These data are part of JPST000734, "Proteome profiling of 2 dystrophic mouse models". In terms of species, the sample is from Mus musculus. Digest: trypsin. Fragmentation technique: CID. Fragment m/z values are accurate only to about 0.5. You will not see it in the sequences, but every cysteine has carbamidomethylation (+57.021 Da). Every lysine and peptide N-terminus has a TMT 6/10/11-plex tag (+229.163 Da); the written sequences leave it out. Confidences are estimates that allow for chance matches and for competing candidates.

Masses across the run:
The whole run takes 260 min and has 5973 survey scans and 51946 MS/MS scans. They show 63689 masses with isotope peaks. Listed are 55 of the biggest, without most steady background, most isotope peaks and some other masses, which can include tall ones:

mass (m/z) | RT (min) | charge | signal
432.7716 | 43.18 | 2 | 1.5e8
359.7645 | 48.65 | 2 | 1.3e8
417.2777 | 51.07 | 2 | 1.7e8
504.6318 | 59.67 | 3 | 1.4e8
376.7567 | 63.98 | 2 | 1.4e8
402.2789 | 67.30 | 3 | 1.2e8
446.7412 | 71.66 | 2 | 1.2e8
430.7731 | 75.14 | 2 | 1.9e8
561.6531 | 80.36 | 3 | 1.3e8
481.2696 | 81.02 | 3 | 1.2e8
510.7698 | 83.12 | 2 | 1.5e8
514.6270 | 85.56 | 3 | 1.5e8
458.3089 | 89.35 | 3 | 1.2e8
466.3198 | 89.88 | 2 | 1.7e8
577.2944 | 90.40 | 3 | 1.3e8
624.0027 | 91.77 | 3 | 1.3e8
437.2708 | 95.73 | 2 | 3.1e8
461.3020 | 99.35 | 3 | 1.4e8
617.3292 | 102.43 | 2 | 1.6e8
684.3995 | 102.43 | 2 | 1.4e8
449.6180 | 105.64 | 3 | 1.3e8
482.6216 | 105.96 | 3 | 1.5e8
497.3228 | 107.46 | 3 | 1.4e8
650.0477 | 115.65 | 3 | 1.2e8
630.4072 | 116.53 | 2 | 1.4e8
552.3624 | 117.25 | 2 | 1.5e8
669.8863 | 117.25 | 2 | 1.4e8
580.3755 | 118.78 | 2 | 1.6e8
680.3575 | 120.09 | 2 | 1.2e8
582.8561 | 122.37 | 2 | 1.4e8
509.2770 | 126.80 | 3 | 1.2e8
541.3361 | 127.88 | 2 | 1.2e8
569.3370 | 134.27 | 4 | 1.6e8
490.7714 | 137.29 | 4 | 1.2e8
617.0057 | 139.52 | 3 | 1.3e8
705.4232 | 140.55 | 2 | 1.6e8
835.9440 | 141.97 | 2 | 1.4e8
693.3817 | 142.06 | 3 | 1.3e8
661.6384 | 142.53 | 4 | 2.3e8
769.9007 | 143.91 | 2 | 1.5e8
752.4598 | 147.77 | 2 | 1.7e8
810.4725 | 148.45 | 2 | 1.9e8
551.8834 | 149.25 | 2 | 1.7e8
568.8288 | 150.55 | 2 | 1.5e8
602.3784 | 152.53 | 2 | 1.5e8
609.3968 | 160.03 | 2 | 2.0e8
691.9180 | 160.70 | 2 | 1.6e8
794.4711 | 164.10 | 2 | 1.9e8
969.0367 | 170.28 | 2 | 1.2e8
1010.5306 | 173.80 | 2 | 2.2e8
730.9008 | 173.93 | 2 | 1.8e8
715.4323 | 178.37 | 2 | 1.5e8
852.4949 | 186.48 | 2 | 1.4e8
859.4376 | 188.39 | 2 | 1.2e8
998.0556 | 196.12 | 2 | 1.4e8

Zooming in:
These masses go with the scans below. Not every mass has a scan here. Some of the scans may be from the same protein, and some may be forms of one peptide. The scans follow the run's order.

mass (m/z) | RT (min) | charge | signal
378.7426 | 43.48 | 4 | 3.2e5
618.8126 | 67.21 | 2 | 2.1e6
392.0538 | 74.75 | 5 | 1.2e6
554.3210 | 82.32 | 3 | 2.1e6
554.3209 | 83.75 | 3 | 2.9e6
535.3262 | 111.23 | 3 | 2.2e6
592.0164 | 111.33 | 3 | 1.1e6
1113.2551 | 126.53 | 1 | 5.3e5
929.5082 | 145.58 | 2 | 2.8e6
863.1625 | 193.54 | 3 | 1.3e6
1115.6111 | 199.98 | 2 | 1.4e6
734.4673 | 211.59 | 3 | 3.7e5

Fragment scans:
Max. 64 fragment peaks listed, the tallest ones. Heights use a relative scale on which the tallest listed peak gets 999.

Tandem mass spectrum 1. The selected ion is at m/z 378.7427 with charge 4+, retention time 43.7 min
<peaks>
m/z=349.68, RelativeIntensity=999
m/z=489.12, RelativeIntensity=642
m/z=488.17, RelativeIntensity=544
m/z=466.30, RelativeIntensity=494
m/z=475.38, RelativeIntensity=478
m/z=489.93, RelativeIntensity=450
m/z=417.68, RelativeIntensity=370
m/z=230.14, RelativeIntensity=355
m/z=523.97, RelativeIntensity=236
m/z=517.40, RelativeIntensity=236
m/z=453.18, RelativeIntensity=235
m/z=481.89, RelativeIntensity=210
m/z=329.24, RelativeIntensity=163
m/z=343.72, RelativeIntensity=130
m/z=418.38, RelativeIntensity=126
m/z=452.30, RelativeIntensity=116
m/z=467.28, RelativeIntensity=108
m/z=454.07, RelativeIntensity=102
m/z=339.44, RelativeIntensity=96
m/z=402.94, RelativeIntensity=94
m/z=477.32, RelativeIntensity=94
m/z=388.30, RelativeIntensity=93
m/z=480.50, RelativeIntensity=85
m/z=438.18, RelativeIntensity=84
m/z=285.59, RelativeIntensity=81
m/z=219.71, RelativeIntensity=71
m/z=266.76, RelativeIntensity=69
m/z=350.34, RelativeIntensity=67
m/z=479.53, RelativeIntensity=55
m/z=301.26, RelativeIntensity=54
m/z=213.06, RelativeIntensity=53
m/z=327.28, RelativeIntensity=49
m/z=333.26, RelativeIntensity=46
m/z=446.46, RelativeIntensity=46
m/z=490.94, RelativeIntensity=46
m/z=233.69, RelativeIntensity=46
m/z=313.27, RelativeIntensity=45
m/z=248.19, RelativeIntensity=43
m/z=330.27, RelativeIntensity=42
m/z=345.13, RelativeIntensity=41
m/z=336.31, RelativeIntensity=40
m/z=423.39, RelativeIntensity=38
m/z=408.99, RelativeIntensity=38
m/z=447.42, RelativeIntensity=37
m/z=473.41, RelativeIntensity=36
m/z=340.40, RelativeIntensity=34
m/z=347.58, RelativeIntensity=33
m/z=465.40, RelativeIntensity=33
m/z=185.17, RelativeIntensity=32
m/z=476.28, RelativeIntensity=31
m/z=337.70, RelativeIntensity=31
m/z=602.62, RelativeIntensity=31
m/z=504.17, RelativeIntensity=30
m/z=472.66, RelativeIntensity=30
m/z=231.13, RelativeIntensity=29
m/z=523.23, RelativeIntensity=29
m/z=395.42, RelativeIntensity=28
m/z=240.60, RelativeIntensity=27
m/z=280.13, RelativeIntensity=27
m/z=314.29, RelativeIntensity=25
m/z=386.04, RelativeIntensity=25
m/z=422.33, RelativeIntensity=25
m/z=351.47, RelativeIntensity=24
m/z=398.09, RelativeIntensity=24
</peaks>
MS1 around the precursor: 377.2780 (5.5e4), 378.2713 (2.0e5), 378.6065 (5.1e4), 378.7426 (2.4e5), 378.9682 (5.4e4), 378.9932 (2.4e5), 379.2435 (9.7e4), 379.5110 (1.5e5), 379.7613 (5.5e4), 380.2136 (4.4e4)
Best hit: VHPDKTK, probable
Fragment matches:
- 477.32: y2
- 475.38: y4^2+
- 523.97: y5^2+
- 349.68: y5^3+
- 329.24: b1
- 466.30: b2
- 301.26: a1
- 438.18: a2
- 467.28: b2 isotope

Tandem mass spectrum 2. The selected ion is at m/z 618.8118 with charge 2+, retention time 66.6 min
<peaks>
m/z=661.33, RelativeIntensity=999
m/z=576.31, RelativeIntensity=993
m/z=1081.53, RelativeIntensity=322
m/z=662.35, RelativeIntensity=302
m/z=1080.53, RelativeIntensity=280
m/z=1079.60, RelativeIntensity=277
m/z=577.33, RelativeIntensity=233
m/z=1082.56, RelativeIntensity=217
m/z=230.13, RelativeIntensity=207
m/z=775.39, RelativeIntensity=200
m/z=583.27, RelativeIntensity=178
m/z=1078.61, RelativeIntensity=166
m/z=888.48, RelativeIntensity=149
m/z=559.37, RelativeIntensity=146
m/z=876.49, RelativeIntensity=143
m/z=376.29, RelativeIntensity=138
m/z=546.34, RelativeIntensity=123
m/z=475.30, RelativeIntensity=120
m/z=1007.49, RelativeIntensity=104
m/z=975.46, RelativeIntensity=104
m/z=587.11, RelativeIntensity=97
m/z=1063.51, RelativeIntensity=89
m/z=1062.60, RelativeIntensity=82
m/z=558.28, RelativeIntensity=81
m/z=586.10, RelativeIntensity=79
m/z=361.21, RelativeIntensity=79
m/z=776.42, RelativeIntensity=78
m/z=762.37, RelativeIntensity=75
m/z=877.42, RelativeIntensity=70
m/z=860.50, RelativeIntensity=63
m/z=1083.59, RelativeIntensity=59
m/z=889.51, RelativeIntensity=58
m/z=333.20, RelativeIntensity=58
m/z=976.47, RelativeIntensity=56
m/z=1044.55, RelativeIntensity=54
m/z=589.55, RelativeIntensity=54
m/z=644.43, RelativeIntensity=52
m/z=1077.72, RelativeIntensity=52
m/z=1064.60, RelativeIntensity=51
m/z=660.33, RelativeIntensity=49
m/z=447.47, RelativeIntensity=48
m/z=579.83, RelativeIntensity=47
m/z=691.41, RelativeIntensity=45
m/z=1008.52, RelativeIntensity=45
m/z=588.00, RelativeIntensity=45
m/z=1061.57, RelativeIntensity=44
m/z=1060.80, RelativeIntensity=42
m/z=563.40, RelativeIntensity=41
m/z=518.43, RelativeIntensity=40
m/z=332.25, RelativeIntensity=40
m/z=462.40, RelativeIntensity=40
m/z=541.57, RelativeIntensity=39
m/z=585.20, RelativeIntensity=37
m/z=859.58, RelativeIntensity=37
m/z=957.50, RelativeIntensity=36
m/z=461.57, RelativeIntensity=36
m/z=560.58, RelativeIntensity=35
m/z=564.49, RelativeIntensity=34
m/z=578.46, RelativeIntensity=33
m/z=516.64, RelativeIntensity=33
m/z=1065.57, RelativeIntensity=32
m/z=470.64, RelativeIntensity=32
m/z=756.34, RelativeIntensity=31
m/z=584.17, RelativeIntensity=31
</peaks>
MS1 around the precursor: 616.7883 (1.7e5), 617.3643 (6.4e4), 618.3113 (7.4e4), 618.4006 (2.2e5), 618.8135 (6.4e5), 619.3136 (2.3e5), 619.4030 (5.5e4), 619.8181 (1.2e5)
Best hit: MNADNLSSR, secure
Fragment matches:
- 462.40: y4
- 576.31: y5
- 691.41: y6
- 762.37: y7
- 876.49: y8
- 361.21: b1
- 475.30: b2
- 546.34: b3
- 661.33: b4
- 775.39: b5
- 888.48: b6
- 975.46: b7
- 1062.60: b8
- 332.25: y3-NH3
- 558.28: y5-H2O
- 559.37: y5-NH3
- 957.50: b7-H2O
- 1044.55: b8-H2O
- 333.20: a1
- 518.43: a3
- 860.50: a6
- 577.33: y5 isotope
- 662.35: b4 isotope
- 776.42: b5 isotope
- 877.42: y8 isotope
- 889.51: b6 isotope
- 976.47: b7 isotope

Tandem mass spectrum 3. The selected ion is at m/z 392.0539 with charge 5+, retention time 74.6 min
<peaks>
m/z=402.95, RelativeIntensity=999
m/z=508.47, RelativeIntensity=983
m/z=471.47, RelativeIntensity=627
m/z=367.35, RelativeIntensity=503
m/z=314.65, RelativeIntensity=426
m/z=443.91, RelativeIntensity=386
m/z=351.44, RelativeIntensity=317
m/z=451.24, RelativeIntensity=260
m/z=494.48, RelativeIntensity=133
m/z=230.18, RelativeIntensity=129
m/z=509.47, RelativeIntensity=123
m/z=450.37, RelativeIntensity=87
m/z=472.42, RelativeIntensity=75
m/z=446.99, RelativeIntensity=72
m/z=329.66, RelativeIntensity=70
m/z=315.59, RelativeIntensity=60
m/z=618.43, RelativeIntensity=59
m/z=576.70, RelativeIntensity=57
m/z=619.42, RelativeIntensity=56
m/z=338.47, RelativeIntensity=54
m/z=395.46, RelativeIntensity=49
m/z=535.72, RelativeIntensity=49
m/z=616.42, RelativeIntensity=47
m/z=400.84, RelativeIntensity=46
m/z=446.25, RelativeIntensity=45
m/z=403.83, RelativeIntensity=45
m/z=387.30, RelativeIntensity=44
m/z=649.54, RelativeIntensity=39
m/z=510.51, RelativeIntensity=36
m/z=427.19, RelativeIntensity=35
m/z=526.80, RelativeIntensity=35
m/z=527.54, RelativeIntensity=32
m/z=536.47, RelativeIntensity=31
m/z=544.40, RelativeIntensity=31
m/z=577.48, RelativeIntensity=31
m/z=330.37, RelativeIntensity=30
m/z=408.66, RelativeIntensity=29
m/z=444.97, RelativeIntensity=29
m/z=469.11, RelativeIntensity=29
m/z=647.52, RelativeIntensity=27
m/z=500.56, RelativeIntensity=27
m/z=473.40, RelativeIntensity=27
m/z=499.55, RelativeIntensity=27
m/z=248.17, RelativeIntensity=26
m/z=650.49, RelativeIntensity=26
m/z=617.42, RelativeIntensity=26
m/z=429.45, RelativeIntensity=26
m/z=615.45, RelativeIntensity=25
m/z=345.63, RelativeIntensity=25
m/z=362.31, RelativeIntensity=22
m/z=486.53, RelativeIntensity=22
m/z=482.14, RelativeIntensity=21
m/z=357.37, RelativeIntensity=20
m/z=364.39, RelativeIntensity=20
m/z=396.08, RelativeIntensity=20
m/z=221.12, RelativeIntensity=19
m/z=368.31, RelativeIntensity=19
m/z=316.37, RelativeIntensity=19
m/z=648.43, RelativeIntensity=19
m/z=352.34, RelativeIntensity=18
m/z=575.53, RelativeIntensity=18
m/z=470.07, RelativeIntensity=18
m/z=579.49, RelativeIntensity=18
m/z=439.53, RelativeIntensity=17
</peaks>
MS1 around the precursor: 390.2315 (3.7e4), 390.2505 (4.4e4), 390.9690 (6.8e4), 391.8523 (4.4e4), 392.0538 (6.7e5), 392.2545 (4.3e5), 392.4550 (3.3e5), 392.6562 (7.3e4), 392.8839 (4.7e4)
Best hit: AKDIEHAKK, secure
Fragment matches:
- 367.35: y2^2+
- 402.95: y3^2+
- 471.47: y4^2+
- 314.65: y4^3+
- 443.91: b4^2+
- 508.47: b5^2+

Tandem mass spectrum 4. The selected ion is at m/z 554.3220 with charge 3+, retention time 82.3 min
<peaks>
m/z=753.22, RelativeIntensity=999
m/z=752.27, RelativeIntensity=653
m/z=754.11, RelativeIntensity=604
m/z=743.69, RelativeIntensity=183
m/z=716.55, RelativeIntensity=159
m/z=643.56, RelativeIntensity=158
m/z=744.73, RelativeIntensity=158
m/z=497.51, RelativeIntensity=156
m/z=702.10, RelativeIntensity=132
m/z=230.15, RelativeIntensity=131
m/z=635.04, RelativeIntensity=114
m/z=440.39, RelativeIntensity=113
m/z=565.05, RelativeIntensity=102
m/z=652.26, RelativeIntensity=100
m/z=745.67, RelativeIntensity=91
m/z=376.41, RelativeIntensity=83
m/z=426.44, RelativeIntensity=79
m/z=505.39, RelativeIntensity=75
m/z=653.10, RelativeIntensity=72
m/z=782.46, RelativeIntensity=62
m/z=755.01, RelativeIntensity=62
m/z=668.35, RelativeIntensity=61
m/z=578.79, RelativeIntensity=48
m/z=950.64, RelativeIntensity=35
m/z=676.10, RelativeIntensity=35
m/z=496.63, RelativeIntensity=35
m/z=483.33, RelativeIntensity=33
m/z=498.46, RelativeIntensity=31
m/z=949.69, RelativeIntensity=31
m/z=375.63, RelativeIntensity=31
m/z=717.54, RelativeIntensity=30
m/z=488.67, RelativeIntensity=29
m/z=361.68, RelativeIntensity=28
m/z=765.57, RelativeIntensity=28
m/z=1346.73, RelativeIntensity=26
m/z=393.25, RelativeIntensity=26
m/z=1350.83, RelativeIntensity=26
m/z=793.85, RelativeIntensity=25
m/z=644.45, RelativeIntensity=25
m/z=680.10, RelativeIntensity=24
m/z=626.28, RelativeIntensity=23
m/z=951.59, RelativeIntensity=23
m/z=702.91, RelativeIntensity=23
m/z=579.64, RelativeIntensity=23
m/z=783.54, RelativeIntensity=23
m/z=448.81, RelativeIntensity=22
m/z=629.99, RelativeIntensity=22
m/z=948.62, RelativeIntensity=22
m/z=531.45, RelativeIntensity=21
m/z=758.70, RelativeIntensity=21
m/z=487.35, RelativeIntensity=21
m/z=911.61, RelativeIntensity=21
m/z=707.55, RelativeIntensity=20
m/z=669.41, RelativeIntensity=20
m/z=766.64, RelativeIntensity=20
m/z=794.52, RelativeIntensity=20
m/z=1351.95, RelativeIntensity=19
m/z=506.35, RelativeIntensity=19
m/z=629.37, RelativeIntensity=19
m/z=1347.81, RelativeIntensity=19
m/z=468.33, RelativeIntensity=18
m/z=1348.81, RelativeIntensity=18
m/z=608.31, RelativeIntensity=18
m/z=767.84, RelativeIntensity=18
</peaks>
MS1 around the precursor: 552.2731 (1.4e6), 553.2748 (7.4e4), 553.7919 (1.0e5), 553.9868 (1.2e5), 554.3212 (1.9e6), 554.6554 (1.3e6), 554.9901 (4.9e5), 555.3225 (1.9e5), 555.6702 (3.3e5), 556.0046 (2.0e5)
Best hit: YKENYEK, probable
Fragment matches:
- 376.41: y1
- 505.39: y2
- 668.35: y3
- 782.46: y4
- 911.61: y5
- 635.04: y6^2+
- 393.25: b1
- 440.39: b3^2+
- 497.51: b4^2+
- 578.79: b5^2+
- 643.56: b6^2+
- 487.35: y2-H2O
- 506.35: y2 isotope
- 669.41: y3 isotope
- 783.54: y4 isotope

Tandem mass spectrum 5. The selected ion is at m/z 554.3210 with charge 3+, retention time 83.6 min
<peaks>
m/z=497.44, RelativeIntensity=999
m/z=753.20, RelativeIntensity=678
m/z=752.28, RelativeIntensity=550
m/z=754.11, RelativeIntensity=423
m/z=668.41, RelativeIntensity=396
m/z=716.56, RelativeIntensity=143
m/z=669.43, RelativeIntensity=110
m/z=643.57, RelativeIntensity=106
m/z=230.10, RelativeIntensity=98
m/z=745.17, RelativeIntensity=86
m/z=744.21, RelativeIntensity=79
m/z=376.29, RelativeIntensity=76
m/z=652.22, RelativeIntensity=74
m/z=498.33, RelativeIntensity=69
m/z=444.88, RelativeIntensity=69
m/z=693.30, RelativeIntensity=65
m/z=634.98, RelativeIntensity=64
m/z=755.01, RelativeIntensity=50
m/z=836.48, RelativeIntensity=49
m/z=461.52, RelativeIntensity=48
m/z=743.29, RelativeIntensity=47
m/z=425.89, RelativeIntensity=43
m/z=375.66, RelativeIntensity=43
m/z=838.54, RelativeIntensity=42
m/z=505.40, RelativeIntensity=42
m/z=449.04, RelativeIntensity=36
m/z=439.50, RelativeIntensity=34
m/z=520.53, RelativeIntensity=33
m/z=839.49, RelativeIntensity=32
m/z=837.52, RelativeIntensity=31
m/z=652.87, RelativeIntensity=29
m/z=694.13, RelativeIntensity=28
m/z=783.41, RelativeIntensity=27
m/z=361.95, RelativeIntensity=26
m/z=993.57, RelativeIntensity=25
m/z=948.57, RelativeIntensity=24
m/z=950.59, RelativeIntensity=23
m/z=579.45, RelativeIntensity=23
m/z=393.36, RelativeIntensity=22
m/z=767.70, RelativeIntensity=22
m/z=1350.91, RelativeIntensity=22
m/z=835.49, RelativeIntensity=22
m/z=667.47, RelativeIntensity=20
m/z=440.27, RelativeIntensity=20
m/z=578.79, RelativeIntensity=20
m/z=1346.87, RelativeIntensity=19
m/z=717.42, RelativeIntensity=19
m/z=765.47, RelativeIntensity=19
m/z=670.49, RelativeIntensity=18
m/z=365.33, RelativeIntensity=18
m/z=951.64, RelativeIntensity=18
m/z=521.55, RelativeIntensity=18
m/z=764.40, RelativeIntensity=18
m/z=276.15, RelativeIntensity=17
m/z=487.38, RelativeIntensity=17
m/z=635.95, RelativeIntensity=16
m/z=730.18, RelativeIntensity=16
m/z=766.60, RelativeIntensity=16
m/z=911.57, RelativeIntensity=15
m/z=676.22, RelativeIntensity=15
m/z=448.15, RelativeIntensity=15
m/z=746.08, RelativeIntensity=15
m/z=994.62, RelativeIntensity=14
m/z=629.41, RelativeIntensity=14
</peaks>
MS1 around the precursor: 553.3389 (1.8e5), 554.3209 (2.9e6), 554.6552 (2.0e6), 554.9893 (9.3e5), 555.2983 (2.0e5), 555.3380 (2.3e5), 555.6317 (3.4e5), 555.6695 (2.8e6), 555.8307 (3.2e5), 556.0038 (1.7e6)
Best hit: YKQDYEK, probable; or YKENYEK, outside chance
Fragment matches under the best match:
- 376.29: y1
- 505.40: y2
- 668.41: y3
- 783.41: y4
- 911.57: y5
- 393.36: b1
- 993.57: b4
- 497.44: b4^2+
- 578.79: b5^2+
- 643.57: b6^2+
- 669.43: y3 isotope
- 994.62: b4 isotope

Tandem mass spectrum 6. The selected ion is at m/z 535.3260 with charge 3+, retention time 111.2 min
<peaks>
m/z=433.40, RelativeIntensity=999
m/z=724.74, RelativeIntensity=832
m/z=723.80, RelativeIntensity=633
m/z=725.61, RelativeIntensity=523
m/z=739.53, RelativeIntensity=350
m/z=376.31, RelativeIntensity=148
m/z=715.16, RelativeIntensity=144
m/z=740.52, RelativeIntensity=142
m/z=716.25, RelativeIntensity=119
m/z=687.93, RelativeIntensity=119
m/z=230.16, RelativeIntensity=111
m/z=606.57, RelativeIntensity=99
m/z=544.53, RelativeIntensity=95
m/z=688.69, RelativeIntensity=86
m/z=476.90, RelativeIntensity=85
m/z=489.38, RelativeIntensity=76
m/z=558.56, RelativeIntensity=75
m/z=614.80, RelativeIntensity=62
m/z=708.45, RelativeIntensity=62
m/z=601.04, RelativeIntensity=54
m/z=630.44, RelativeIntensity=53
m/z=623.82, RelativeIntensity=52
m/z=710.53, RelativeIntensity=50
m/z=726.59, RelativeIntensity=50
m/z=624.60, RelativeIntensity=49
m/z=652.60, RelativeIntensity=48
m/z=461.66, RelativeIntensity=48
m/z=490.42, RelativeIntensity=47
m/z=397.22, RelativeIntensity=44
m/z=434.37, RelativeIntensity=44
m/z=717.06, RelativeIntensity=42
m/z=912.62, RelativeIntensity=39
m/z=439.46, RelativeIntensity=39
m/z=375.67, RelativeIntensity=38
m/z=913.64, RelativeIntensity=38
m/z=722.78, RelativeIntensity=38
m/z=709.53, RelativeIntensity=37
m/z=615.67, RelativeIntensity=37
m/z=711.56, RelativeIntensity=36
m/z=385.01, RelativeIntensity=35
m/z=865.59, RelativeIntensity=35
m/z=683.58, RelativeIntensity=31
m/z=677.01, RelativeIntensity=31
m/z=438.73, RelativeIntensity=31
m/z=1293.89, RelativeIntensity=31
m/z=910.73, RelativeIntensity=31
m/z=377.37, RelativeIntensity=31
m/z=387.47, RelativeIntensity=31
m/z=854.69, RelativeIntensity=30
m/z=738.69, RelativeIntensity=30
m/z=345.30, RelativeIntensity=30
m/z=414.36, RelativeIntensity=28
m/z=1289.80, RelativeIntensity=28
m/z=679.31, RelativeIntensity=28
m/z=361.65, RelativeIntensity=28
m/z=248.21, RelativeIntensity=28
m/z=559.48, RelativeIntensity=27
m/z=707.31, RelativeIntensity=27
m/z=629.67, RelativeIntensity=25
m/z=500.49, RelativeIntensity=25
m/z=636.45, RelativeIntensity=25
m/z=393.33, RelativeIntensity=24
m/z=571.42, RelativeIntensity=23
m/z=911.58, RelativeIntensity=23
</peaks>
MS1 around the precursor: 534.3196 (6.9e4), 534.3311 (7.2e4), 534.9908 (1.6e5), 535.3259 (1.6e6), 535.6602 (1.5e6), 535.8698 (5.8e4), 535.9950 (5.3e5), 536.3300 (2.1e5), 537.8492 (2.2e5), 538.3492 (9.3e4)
Best hit: YKDSYLK, secure
Fragment matches:
- 376.31: y1
- 489.38: y2
- 652.60: y3
- 739.53: y4
- 854.69: y5
- 606.57: y6^2+
- 393.33: b1
- 865.59: b3
- 433.40: b3^2+
- 476.90: b4^2+
- 558.56: b5^2+
- 377.37: y1 isotope
- 740.52: y4 isotope

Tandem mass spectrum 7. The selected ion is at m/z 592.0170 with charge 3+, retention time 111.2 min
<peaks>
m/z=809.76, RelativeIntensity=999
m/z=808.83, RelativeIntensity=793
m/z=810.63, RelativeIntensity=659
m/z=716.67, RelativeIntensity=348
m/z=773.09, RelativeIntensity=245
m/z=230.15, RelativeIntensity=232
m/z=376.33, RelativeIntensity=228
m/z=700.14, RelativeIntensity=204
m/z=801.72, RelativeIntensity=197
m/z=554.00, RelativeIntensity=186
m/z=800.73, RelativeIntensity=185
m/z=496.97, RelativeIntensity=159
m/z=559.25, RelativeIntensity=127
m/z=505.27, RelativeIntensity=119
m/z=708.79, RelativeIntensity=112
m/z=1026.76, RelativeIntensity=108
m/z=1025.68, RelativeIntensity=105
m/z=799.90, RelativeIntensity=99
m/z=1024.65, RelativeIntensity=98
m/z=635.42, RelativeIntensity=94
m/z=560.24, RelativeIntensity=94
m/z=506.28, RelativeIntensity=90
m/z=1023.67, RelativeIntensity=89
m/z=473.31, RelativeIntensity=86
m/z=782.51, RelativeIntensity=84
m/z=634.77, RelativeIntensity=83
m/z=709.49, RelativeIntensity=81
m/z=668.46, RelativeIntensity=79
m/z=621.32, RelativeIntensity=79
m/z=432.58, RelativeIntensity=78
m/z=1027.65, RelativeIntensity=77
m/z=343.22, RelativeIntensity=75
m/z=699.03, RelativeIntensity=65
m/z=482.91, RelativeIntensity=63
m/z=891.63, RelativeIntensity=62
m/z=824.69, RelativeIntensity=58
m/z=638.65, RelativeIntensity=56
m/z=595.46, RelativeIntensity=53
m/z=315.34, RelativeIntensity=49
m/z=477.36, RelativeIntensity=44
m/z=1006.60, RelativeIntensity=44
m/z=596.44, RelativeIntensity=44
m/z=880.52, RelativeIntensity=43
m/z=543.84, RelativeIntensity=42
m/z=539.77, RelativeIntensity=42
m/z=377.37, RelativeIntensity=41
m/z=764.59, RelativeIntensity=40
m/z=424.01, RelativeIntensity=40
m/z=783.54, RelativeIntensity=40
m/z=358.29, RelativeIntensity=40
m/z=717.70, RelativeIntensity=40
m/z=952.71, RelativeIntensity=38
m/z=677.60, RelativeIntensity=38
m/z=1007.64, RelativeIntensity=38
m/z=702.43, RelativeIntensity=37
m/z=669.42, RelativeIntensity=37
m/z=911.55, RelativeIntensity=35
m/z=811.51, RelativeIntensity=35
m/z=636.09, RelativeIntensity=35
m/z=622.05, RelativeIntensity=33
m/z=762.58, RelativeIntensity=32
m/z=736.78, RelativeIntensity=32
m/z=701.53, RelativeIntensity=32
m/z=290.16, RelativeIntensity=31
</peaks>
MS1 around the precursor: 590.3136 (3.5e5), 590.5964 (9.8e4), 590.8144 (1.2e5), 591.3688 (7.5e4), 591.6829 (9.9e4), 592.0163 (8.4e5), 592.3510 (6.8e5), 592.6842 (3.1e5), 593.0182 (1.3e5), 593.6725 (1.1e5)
Relative to scan 4, this peptide measures about 113.09 Da heavier. Shared peaks include scan 4's y1, y2, y3, y4, y5 and y6^2+. Shifted by that mass, divided by the ion's charge: scan 4's b3^2+ to 496.97 (b4^2+ here), b4^2+ to 554.00 (b5^2+ here), b6^2+ to 700.14 (b7^2+ here).
Best hit: LYKENYEK, secure
Fragment matches:
- 376.33: y1
- 505.27: y2
- 668.46: y3
- 782.51: y4
- 911.55: y5
- 634.77: y6^2+
- 716.67: y7^2+
- 343.22: b1
- 496.97: b4^2+
- 554.00: b5^2+
- 700.14: b7^2+
- 358.29: y1-H2O
- 315.34: a1
- 377.37: y1 isotope
- 669.42: y3 isotope
- 783.54: y4 isotope

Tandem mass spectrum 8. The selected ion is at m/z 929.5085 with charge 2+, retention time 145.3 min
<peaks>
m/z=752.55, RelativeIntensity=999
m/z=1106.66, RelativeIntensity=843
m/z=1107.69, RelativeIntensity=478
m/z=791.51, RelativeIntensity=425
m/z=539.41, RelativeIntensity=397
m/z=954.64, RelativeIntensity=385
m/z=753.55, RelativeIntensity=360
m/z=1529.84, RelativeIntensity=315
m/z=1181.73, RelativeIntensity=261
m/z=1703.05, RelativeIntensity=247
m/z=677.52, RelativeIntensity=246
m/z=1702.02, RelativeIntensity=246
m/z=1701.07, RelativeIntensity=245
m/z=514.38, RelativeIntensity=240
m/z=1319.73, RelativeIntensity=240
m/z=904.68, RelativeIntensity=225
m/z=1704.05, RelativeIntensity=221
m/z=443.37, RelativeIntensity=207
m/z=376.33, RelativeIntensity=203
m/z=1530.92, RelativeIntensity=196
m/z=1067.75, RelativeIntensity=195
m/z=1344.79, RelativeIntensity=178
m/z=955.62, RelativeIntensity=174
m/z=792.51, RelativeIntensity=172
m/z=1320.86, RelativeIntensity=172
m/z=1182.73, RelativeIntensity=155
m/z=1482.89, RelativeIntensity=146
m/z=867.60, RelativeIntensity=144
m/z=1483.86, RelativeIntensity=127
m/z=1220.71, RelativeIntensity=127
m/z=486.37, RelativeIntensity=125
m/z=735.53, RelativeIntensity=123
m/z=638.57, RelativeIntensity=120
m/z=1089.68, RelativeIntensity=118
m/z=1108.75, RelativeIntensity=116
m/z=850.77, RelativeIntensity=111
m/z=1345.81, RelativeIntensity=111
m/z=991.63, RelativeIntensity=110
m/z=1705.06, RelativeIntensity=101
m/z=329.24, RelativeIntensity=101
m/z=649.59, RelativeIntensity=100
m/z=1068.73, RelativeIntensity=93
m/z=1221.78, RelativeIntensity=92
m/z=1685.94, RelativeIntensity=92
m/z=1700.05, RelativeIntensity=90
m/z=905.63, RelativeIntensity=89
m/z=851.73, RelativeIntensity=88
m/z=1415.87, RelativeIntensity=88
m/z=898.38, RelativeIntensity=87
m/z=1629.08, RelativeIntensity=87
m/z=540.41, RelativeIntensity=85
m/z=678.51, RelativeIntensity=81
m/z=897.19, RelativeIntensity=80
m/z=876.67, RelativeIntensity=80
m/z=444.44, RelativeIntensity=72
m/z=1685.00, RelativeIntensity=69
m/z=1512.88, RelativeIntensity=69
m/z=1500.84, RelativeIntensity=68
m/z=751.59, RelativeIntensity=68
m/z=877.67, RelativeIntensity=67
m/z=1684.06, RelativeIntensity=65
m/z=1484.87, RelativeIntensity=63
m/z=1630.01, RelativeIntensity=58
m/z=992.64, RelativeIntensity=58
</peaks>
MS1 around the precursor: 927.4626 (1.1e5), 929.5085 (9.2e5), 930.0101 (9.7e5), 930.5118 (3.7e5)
Best hit: VNAYNLSDNVYK, secure
Fragment matches:
- 376.33: y1
- 539.41: y2
- 638.57: y3
- 752.55: y4
- 867.60: y5
- 954.64: y6
- 1067.75: y7
- 1181.73: y8
- 1344.79: y9
- 1415.87: y10
- 1529.84: y11
- 329.24: b1
- 443.37: b2
- 514.38: b3
- 677.52: b4
- 791.51: b5
- 904.68: b6
- 991.63: b7
- 1106.66: b8
- 1220.71: b9
- 1319.73: b10
- 1482.89: b11
- 735.53: y4-NH3
- 1512.88: y11-NH3
- 1089.68: b8-NH3
- 486.37: a3
- 876.67: a6
- 444.44: b2 isotope
- 540.41: y2 isotope
- 678.51: b4 isotope
- 753.55: y4 isotope
- 792.51: b5 isotope
- 905.63: b6 isotope
- 955.62: y6 isotope
- 992.64: b7 isotope
- 1068.73: y7 isotope
- 1107.69: b8 isotope
- 1182.73: y8 isotope
- 1221.78: b9 isotope
- 1320.86: b10 isotope
- 1345.81: y9 isotope
- 1483.86: b11 isotope
- 1530.92: y11 isotope

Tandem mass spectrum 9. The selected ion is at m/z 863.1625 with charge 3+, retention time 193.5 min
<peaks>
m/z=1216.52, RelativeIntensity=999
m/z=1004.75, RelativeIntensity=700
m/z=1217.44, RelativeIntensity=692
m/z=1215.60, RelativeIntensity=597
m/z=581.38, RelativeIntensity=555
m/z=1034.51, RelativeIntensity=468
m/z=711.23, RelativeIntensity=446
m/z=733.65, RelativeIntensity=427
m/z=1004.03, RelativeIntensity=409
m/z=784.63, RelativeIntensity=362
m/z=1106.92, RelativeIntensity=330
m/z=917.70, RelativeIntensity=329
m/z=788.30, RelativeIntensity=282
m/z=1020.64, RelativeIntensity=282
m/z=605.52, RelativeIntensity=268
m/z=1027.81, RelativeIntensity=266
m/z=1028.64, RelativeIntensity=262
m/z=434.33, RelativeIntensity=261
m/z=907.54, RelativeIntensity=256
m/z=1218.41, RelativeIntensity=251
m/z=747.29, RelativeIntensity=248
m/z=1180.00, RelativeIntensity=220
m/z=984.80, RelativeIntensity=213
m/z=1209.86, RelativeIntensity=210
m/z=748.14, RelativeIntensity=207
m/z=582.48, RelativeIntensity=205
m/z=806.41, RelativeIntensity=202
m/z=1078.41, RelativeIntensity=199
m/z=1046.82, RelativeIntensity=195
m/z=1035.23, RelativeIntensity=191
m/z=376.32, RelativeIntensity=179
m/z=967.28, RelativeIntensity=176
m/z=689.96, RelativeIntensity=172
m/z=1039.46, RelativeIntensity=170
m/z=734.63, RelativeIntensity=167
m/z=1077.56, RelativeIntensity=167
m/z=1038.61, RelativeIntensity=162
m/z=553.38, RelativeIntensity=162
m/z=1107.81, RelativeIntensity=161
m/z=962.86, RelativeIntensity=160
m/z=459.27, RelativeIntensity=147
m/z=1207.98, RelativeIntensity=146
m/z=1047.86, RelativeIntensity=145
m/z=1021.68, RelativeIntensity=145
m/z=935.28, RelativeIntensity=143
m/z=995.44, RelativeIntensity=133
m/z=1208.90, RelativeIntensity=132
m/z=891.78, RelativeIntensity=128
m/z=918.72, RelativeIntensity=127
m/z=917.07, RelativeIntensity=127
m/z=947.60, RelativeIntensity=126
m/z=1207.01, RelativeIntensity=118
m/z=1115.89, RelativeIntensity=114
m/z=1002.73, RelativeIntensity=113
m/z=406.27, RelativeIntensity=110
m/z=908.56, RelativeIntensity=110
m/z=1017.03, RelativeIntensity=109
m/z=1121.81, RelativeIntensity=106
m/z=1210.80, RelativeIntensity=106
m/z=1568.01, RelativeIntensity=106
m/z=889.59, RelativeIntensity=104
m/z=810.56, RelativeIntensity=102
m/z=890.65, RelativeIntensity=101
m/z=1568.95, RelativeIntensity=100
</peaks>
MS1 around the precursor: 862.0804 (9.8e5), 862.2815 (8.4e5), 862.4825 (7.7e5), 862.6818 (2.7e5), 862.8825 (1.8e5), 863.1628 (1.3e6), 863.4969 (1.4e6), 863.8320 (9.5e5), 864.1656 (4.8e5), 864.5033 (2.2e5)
Best hit: GFFPQTITQEYEAIKK, secure
Fragment matches:
- 376.32: y1
- 733.65: y2
- 917.70: y4
- 1046.82: y5
- 1209.86: y6
- 605.52: y6^2+
- 1568.01: y9
- 784.63: y9^2+
- 891.78: y11^2+
- 1004.03: y13^2+
- 1077.56: y14^2+
- 434.33: b2
- 581.38: b3
- 806.41: b5
- 907.54: b6
- 1020.64: b7
- 1121.81: b8
- 689.96: b10^2+
- 1106.92: b15^2+
- 889.59: b6-H2O
- 406.27: a2
- 553.38: a3
- 582.48: b3 isotope
- 734.63: y2 isotope
- 908.56: b6 isotope
- 918.72: y4 isotope
- 1021.68: b7 isotope
- 1047.86: y5 isotope
- 1210.80: y6 isotope
- 1568.95: y9 isotope

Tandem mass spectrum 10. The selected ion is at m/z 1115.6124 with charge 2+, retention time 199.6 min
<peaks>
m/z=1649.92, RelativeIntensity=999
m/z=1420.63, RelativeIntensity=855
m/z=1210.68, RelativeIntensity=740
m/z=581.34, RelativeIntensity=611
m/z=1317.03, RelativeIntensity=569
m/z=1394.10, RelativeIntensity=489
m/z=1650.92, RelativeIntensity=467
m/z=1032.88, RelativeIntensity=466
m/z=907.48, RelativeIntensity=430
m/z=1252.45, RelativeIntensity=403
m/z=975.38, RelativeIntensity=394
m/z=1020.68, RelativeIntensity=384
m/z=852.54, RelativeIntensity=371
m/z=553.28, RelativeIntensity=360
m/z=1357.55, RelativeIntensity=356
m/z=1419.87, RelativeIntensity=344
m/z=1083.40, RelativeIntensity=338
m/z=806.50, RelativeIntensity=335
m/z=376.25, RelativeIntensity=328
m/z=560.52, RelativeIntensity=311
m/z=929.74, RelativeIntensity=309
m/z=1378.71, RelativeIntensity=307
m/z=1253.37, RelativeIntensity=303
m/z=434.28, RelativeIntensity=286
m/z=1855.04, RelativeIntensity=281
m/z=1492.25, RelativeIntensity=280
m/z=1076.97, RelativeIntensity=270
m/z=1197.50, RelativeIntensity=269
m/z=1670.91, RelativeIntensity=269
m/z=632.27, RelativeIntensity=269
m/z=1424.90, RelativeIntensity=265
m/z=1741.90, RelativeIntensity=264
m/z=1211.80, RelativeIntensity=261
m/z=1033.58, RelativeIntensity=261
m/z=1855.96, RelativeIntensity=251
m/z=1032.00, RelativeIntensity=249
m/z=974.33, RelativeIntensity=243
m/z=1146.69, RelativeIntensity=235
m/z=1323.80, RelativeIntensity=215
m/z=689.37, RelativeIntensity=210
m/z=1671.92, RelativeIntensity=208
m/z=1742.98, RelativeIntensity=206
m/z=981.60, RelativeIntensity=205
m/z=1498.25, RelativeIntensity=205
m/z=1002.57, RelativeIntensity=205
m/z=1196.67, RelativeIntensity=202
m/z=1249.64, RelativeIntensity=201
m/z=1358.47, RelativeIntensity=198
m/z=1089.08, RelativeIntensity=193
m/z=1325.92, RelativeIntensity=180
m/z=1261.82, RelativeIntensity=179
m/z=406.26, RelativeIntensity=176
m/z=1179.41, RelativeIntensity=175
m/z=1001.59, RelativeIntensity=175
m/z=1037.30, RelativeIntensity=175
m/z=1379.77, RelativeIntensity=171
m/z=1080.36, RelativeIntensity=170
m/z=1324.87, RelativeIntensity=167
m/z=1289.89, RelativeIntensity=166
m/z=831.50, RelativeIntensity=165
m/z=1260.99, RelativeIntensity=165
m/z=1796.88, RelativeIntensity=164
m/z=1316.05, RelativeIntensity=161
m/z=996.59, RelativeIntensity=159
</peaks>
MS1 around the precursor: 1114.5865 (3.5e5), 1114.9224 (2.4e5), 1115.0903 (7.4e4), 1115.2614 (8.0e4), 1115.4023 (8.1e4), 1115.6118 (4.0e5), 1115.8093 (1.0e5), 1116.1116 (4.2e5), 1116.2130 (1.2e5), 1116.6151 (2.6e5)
Against scan 9, the neutral mass is about 357.26 Da lighter. Shared peaks include scan 9's b2, b3, b5, b6, b7 and y1. Moved by the same mass: that scan's y4 to 560.52 (y3 here), y5 to 689.37 (y4 here), y6 to 852.54 (y5 here), y9 to 1210.68 (y8 here).
Best hit: GFFPQTITQEYEAIK, secure
Fragment matches:
- 376.25: y1
- 560.52: y3
- 689.37: y4
- 852.54: y5
- 981.60: y6
- 1210.68: y8
- 1323.80: y9
- 1424.90: y10
- 1649.92: y12
- 1796.88: y13
- 434.28: b2
- 581.34: b3
- 806.50: b5
- 907.48: b6
- 1020.68: b7
- 1249.64: b9
- 1378.71: b10
- 1670.91: b12
- 1741.90: b13
- 1855.04: b14
- 1002.57: b7-H2O
- 406.26: a2
- 553.28: a3
- 1211.80: y8 isotope
- 1324.87: y9 isotope
- 1379.77: b10 isotope
- 1650.92: y12 isotope
- 1671.92: b12 isotope
- 1742.98: b13 isotope
- 1855.96: b14 isotope

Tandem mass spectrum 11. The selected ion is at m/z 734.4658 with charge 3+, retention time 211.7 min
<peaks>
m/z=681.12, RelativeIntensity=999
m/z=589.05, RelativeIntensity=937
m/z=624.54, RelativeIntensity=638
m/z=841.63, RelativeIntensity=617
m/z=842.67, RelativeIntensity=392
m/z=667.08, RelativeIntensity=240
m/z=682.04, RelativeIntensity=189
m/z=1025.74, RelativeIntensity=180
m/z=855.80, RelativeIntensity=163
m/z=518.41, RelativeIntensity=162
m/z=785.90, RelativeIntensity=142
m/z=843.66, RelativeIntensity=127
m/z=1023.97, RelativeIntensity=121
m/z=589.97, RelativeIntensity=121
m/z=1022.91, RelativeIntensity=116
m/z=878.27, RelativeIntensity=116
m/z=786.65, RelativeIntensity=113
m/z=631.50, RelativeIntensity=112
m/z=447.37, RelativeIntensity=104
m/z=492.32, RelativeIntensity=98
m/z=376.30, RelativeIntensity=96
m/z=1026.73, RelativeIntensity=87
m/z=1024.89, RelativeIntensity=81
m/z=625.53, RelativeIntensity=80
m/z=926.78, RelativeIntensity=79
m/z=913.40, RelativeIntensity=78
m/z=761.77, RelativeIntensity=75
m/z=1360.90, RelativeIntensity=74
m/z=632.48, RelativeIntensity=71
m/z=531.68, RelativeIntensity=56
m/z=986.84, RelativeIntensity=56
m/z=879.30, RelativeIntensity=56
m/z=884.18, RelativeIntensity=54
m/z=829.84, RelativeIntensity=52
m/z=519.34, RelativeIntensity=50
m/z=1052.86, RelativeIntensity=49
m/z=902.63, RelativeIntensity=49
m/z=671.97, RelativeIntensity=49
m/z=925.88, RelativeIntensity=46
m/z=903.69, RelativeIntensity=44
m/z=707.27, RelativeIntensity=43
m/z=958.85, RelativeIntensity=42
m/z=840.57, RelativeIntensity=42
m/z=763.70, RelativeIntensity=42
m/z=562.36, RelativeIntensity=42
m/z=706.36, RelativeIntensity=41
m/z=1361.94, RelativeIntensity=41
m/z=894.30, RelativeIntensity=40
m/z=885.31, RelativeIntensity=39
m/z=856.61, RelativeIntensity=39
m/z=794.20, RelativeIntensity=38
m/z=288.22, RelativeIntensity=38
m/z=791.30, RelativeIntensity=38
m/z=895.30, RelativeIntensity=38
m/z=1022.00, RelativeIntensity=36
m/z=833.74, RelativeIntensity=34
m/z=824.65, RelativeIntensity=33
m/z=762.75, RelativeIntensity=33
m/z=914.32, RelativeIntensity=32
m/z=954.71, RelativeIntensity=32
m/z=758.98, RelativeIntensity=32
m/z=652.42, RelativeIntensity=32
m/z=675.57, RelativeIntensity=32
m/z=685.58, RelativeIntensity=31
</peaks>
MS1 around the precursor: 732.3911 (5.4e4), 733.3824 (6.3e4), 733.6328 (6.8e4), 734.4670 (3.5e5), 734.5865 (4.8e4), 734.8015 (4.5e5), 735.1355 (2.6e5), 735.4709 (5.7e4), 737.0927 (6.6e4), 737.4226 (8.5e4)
Best hit: FDIKVDAIPLLAAK, secure
Fragment matches:
- 376.30: y1
- 447.37: y2
- 518.41: y3
- 631.50: y4
- 841.63: y6
- 954.71: y7
- 1025.74: y8
- 855.80: y12^2+
- 492.32: b2
- 589.05: b6^2+
- 624.54: b7^2+
- 1360.90: b8
- 681.12: b8^2+
- 785.90: b10^2+
- 878.27: b12^2+
- 824.65: y6-NH3
- 671.97: b8-H2O^2+
- 519.34: y3 isotope
- 1026.73: y8 isotope
- 1361.94: b8 isotope

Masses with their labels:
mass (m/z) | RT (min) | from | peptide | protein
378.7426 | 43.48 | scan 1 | VHPDKTK | Neb
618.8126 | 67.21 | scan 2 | MNADNLSSR | Neb
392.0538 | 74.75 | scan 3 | AKDIEHAKK | Neb
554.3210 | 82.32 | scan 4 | YKENYEK | Neb
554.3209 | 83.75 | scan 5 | YKQDYEK | Neb
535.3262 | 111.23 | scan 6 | YKDSYLK | Neb
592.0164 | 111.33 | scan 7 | LYKENYEK | Neb
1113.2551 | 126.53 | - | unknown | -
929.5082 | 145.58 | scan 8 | VNAYNLSDNVYK | Neb
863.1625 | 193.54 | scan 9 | GFFPQTITQEYEAIKK | Neb
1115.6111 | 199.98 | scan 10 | GFFPQTITQEYEAIK | Neb
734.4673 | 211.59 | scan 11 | FDIKVDAIPLLAAK | Neb

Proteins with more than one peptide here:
- Scans 1, 2, 3, 4, 5, 6, 7, 8, 9, 10 and 11: 11 peptides of Nebulin (Neb, A0A571BF58). These scans cover residues 96-102, 149-157, 297-305, 343-349, 381-388, 417-423, 464-479, 490-496, 546-557 and 568-581 of its 7523 residues.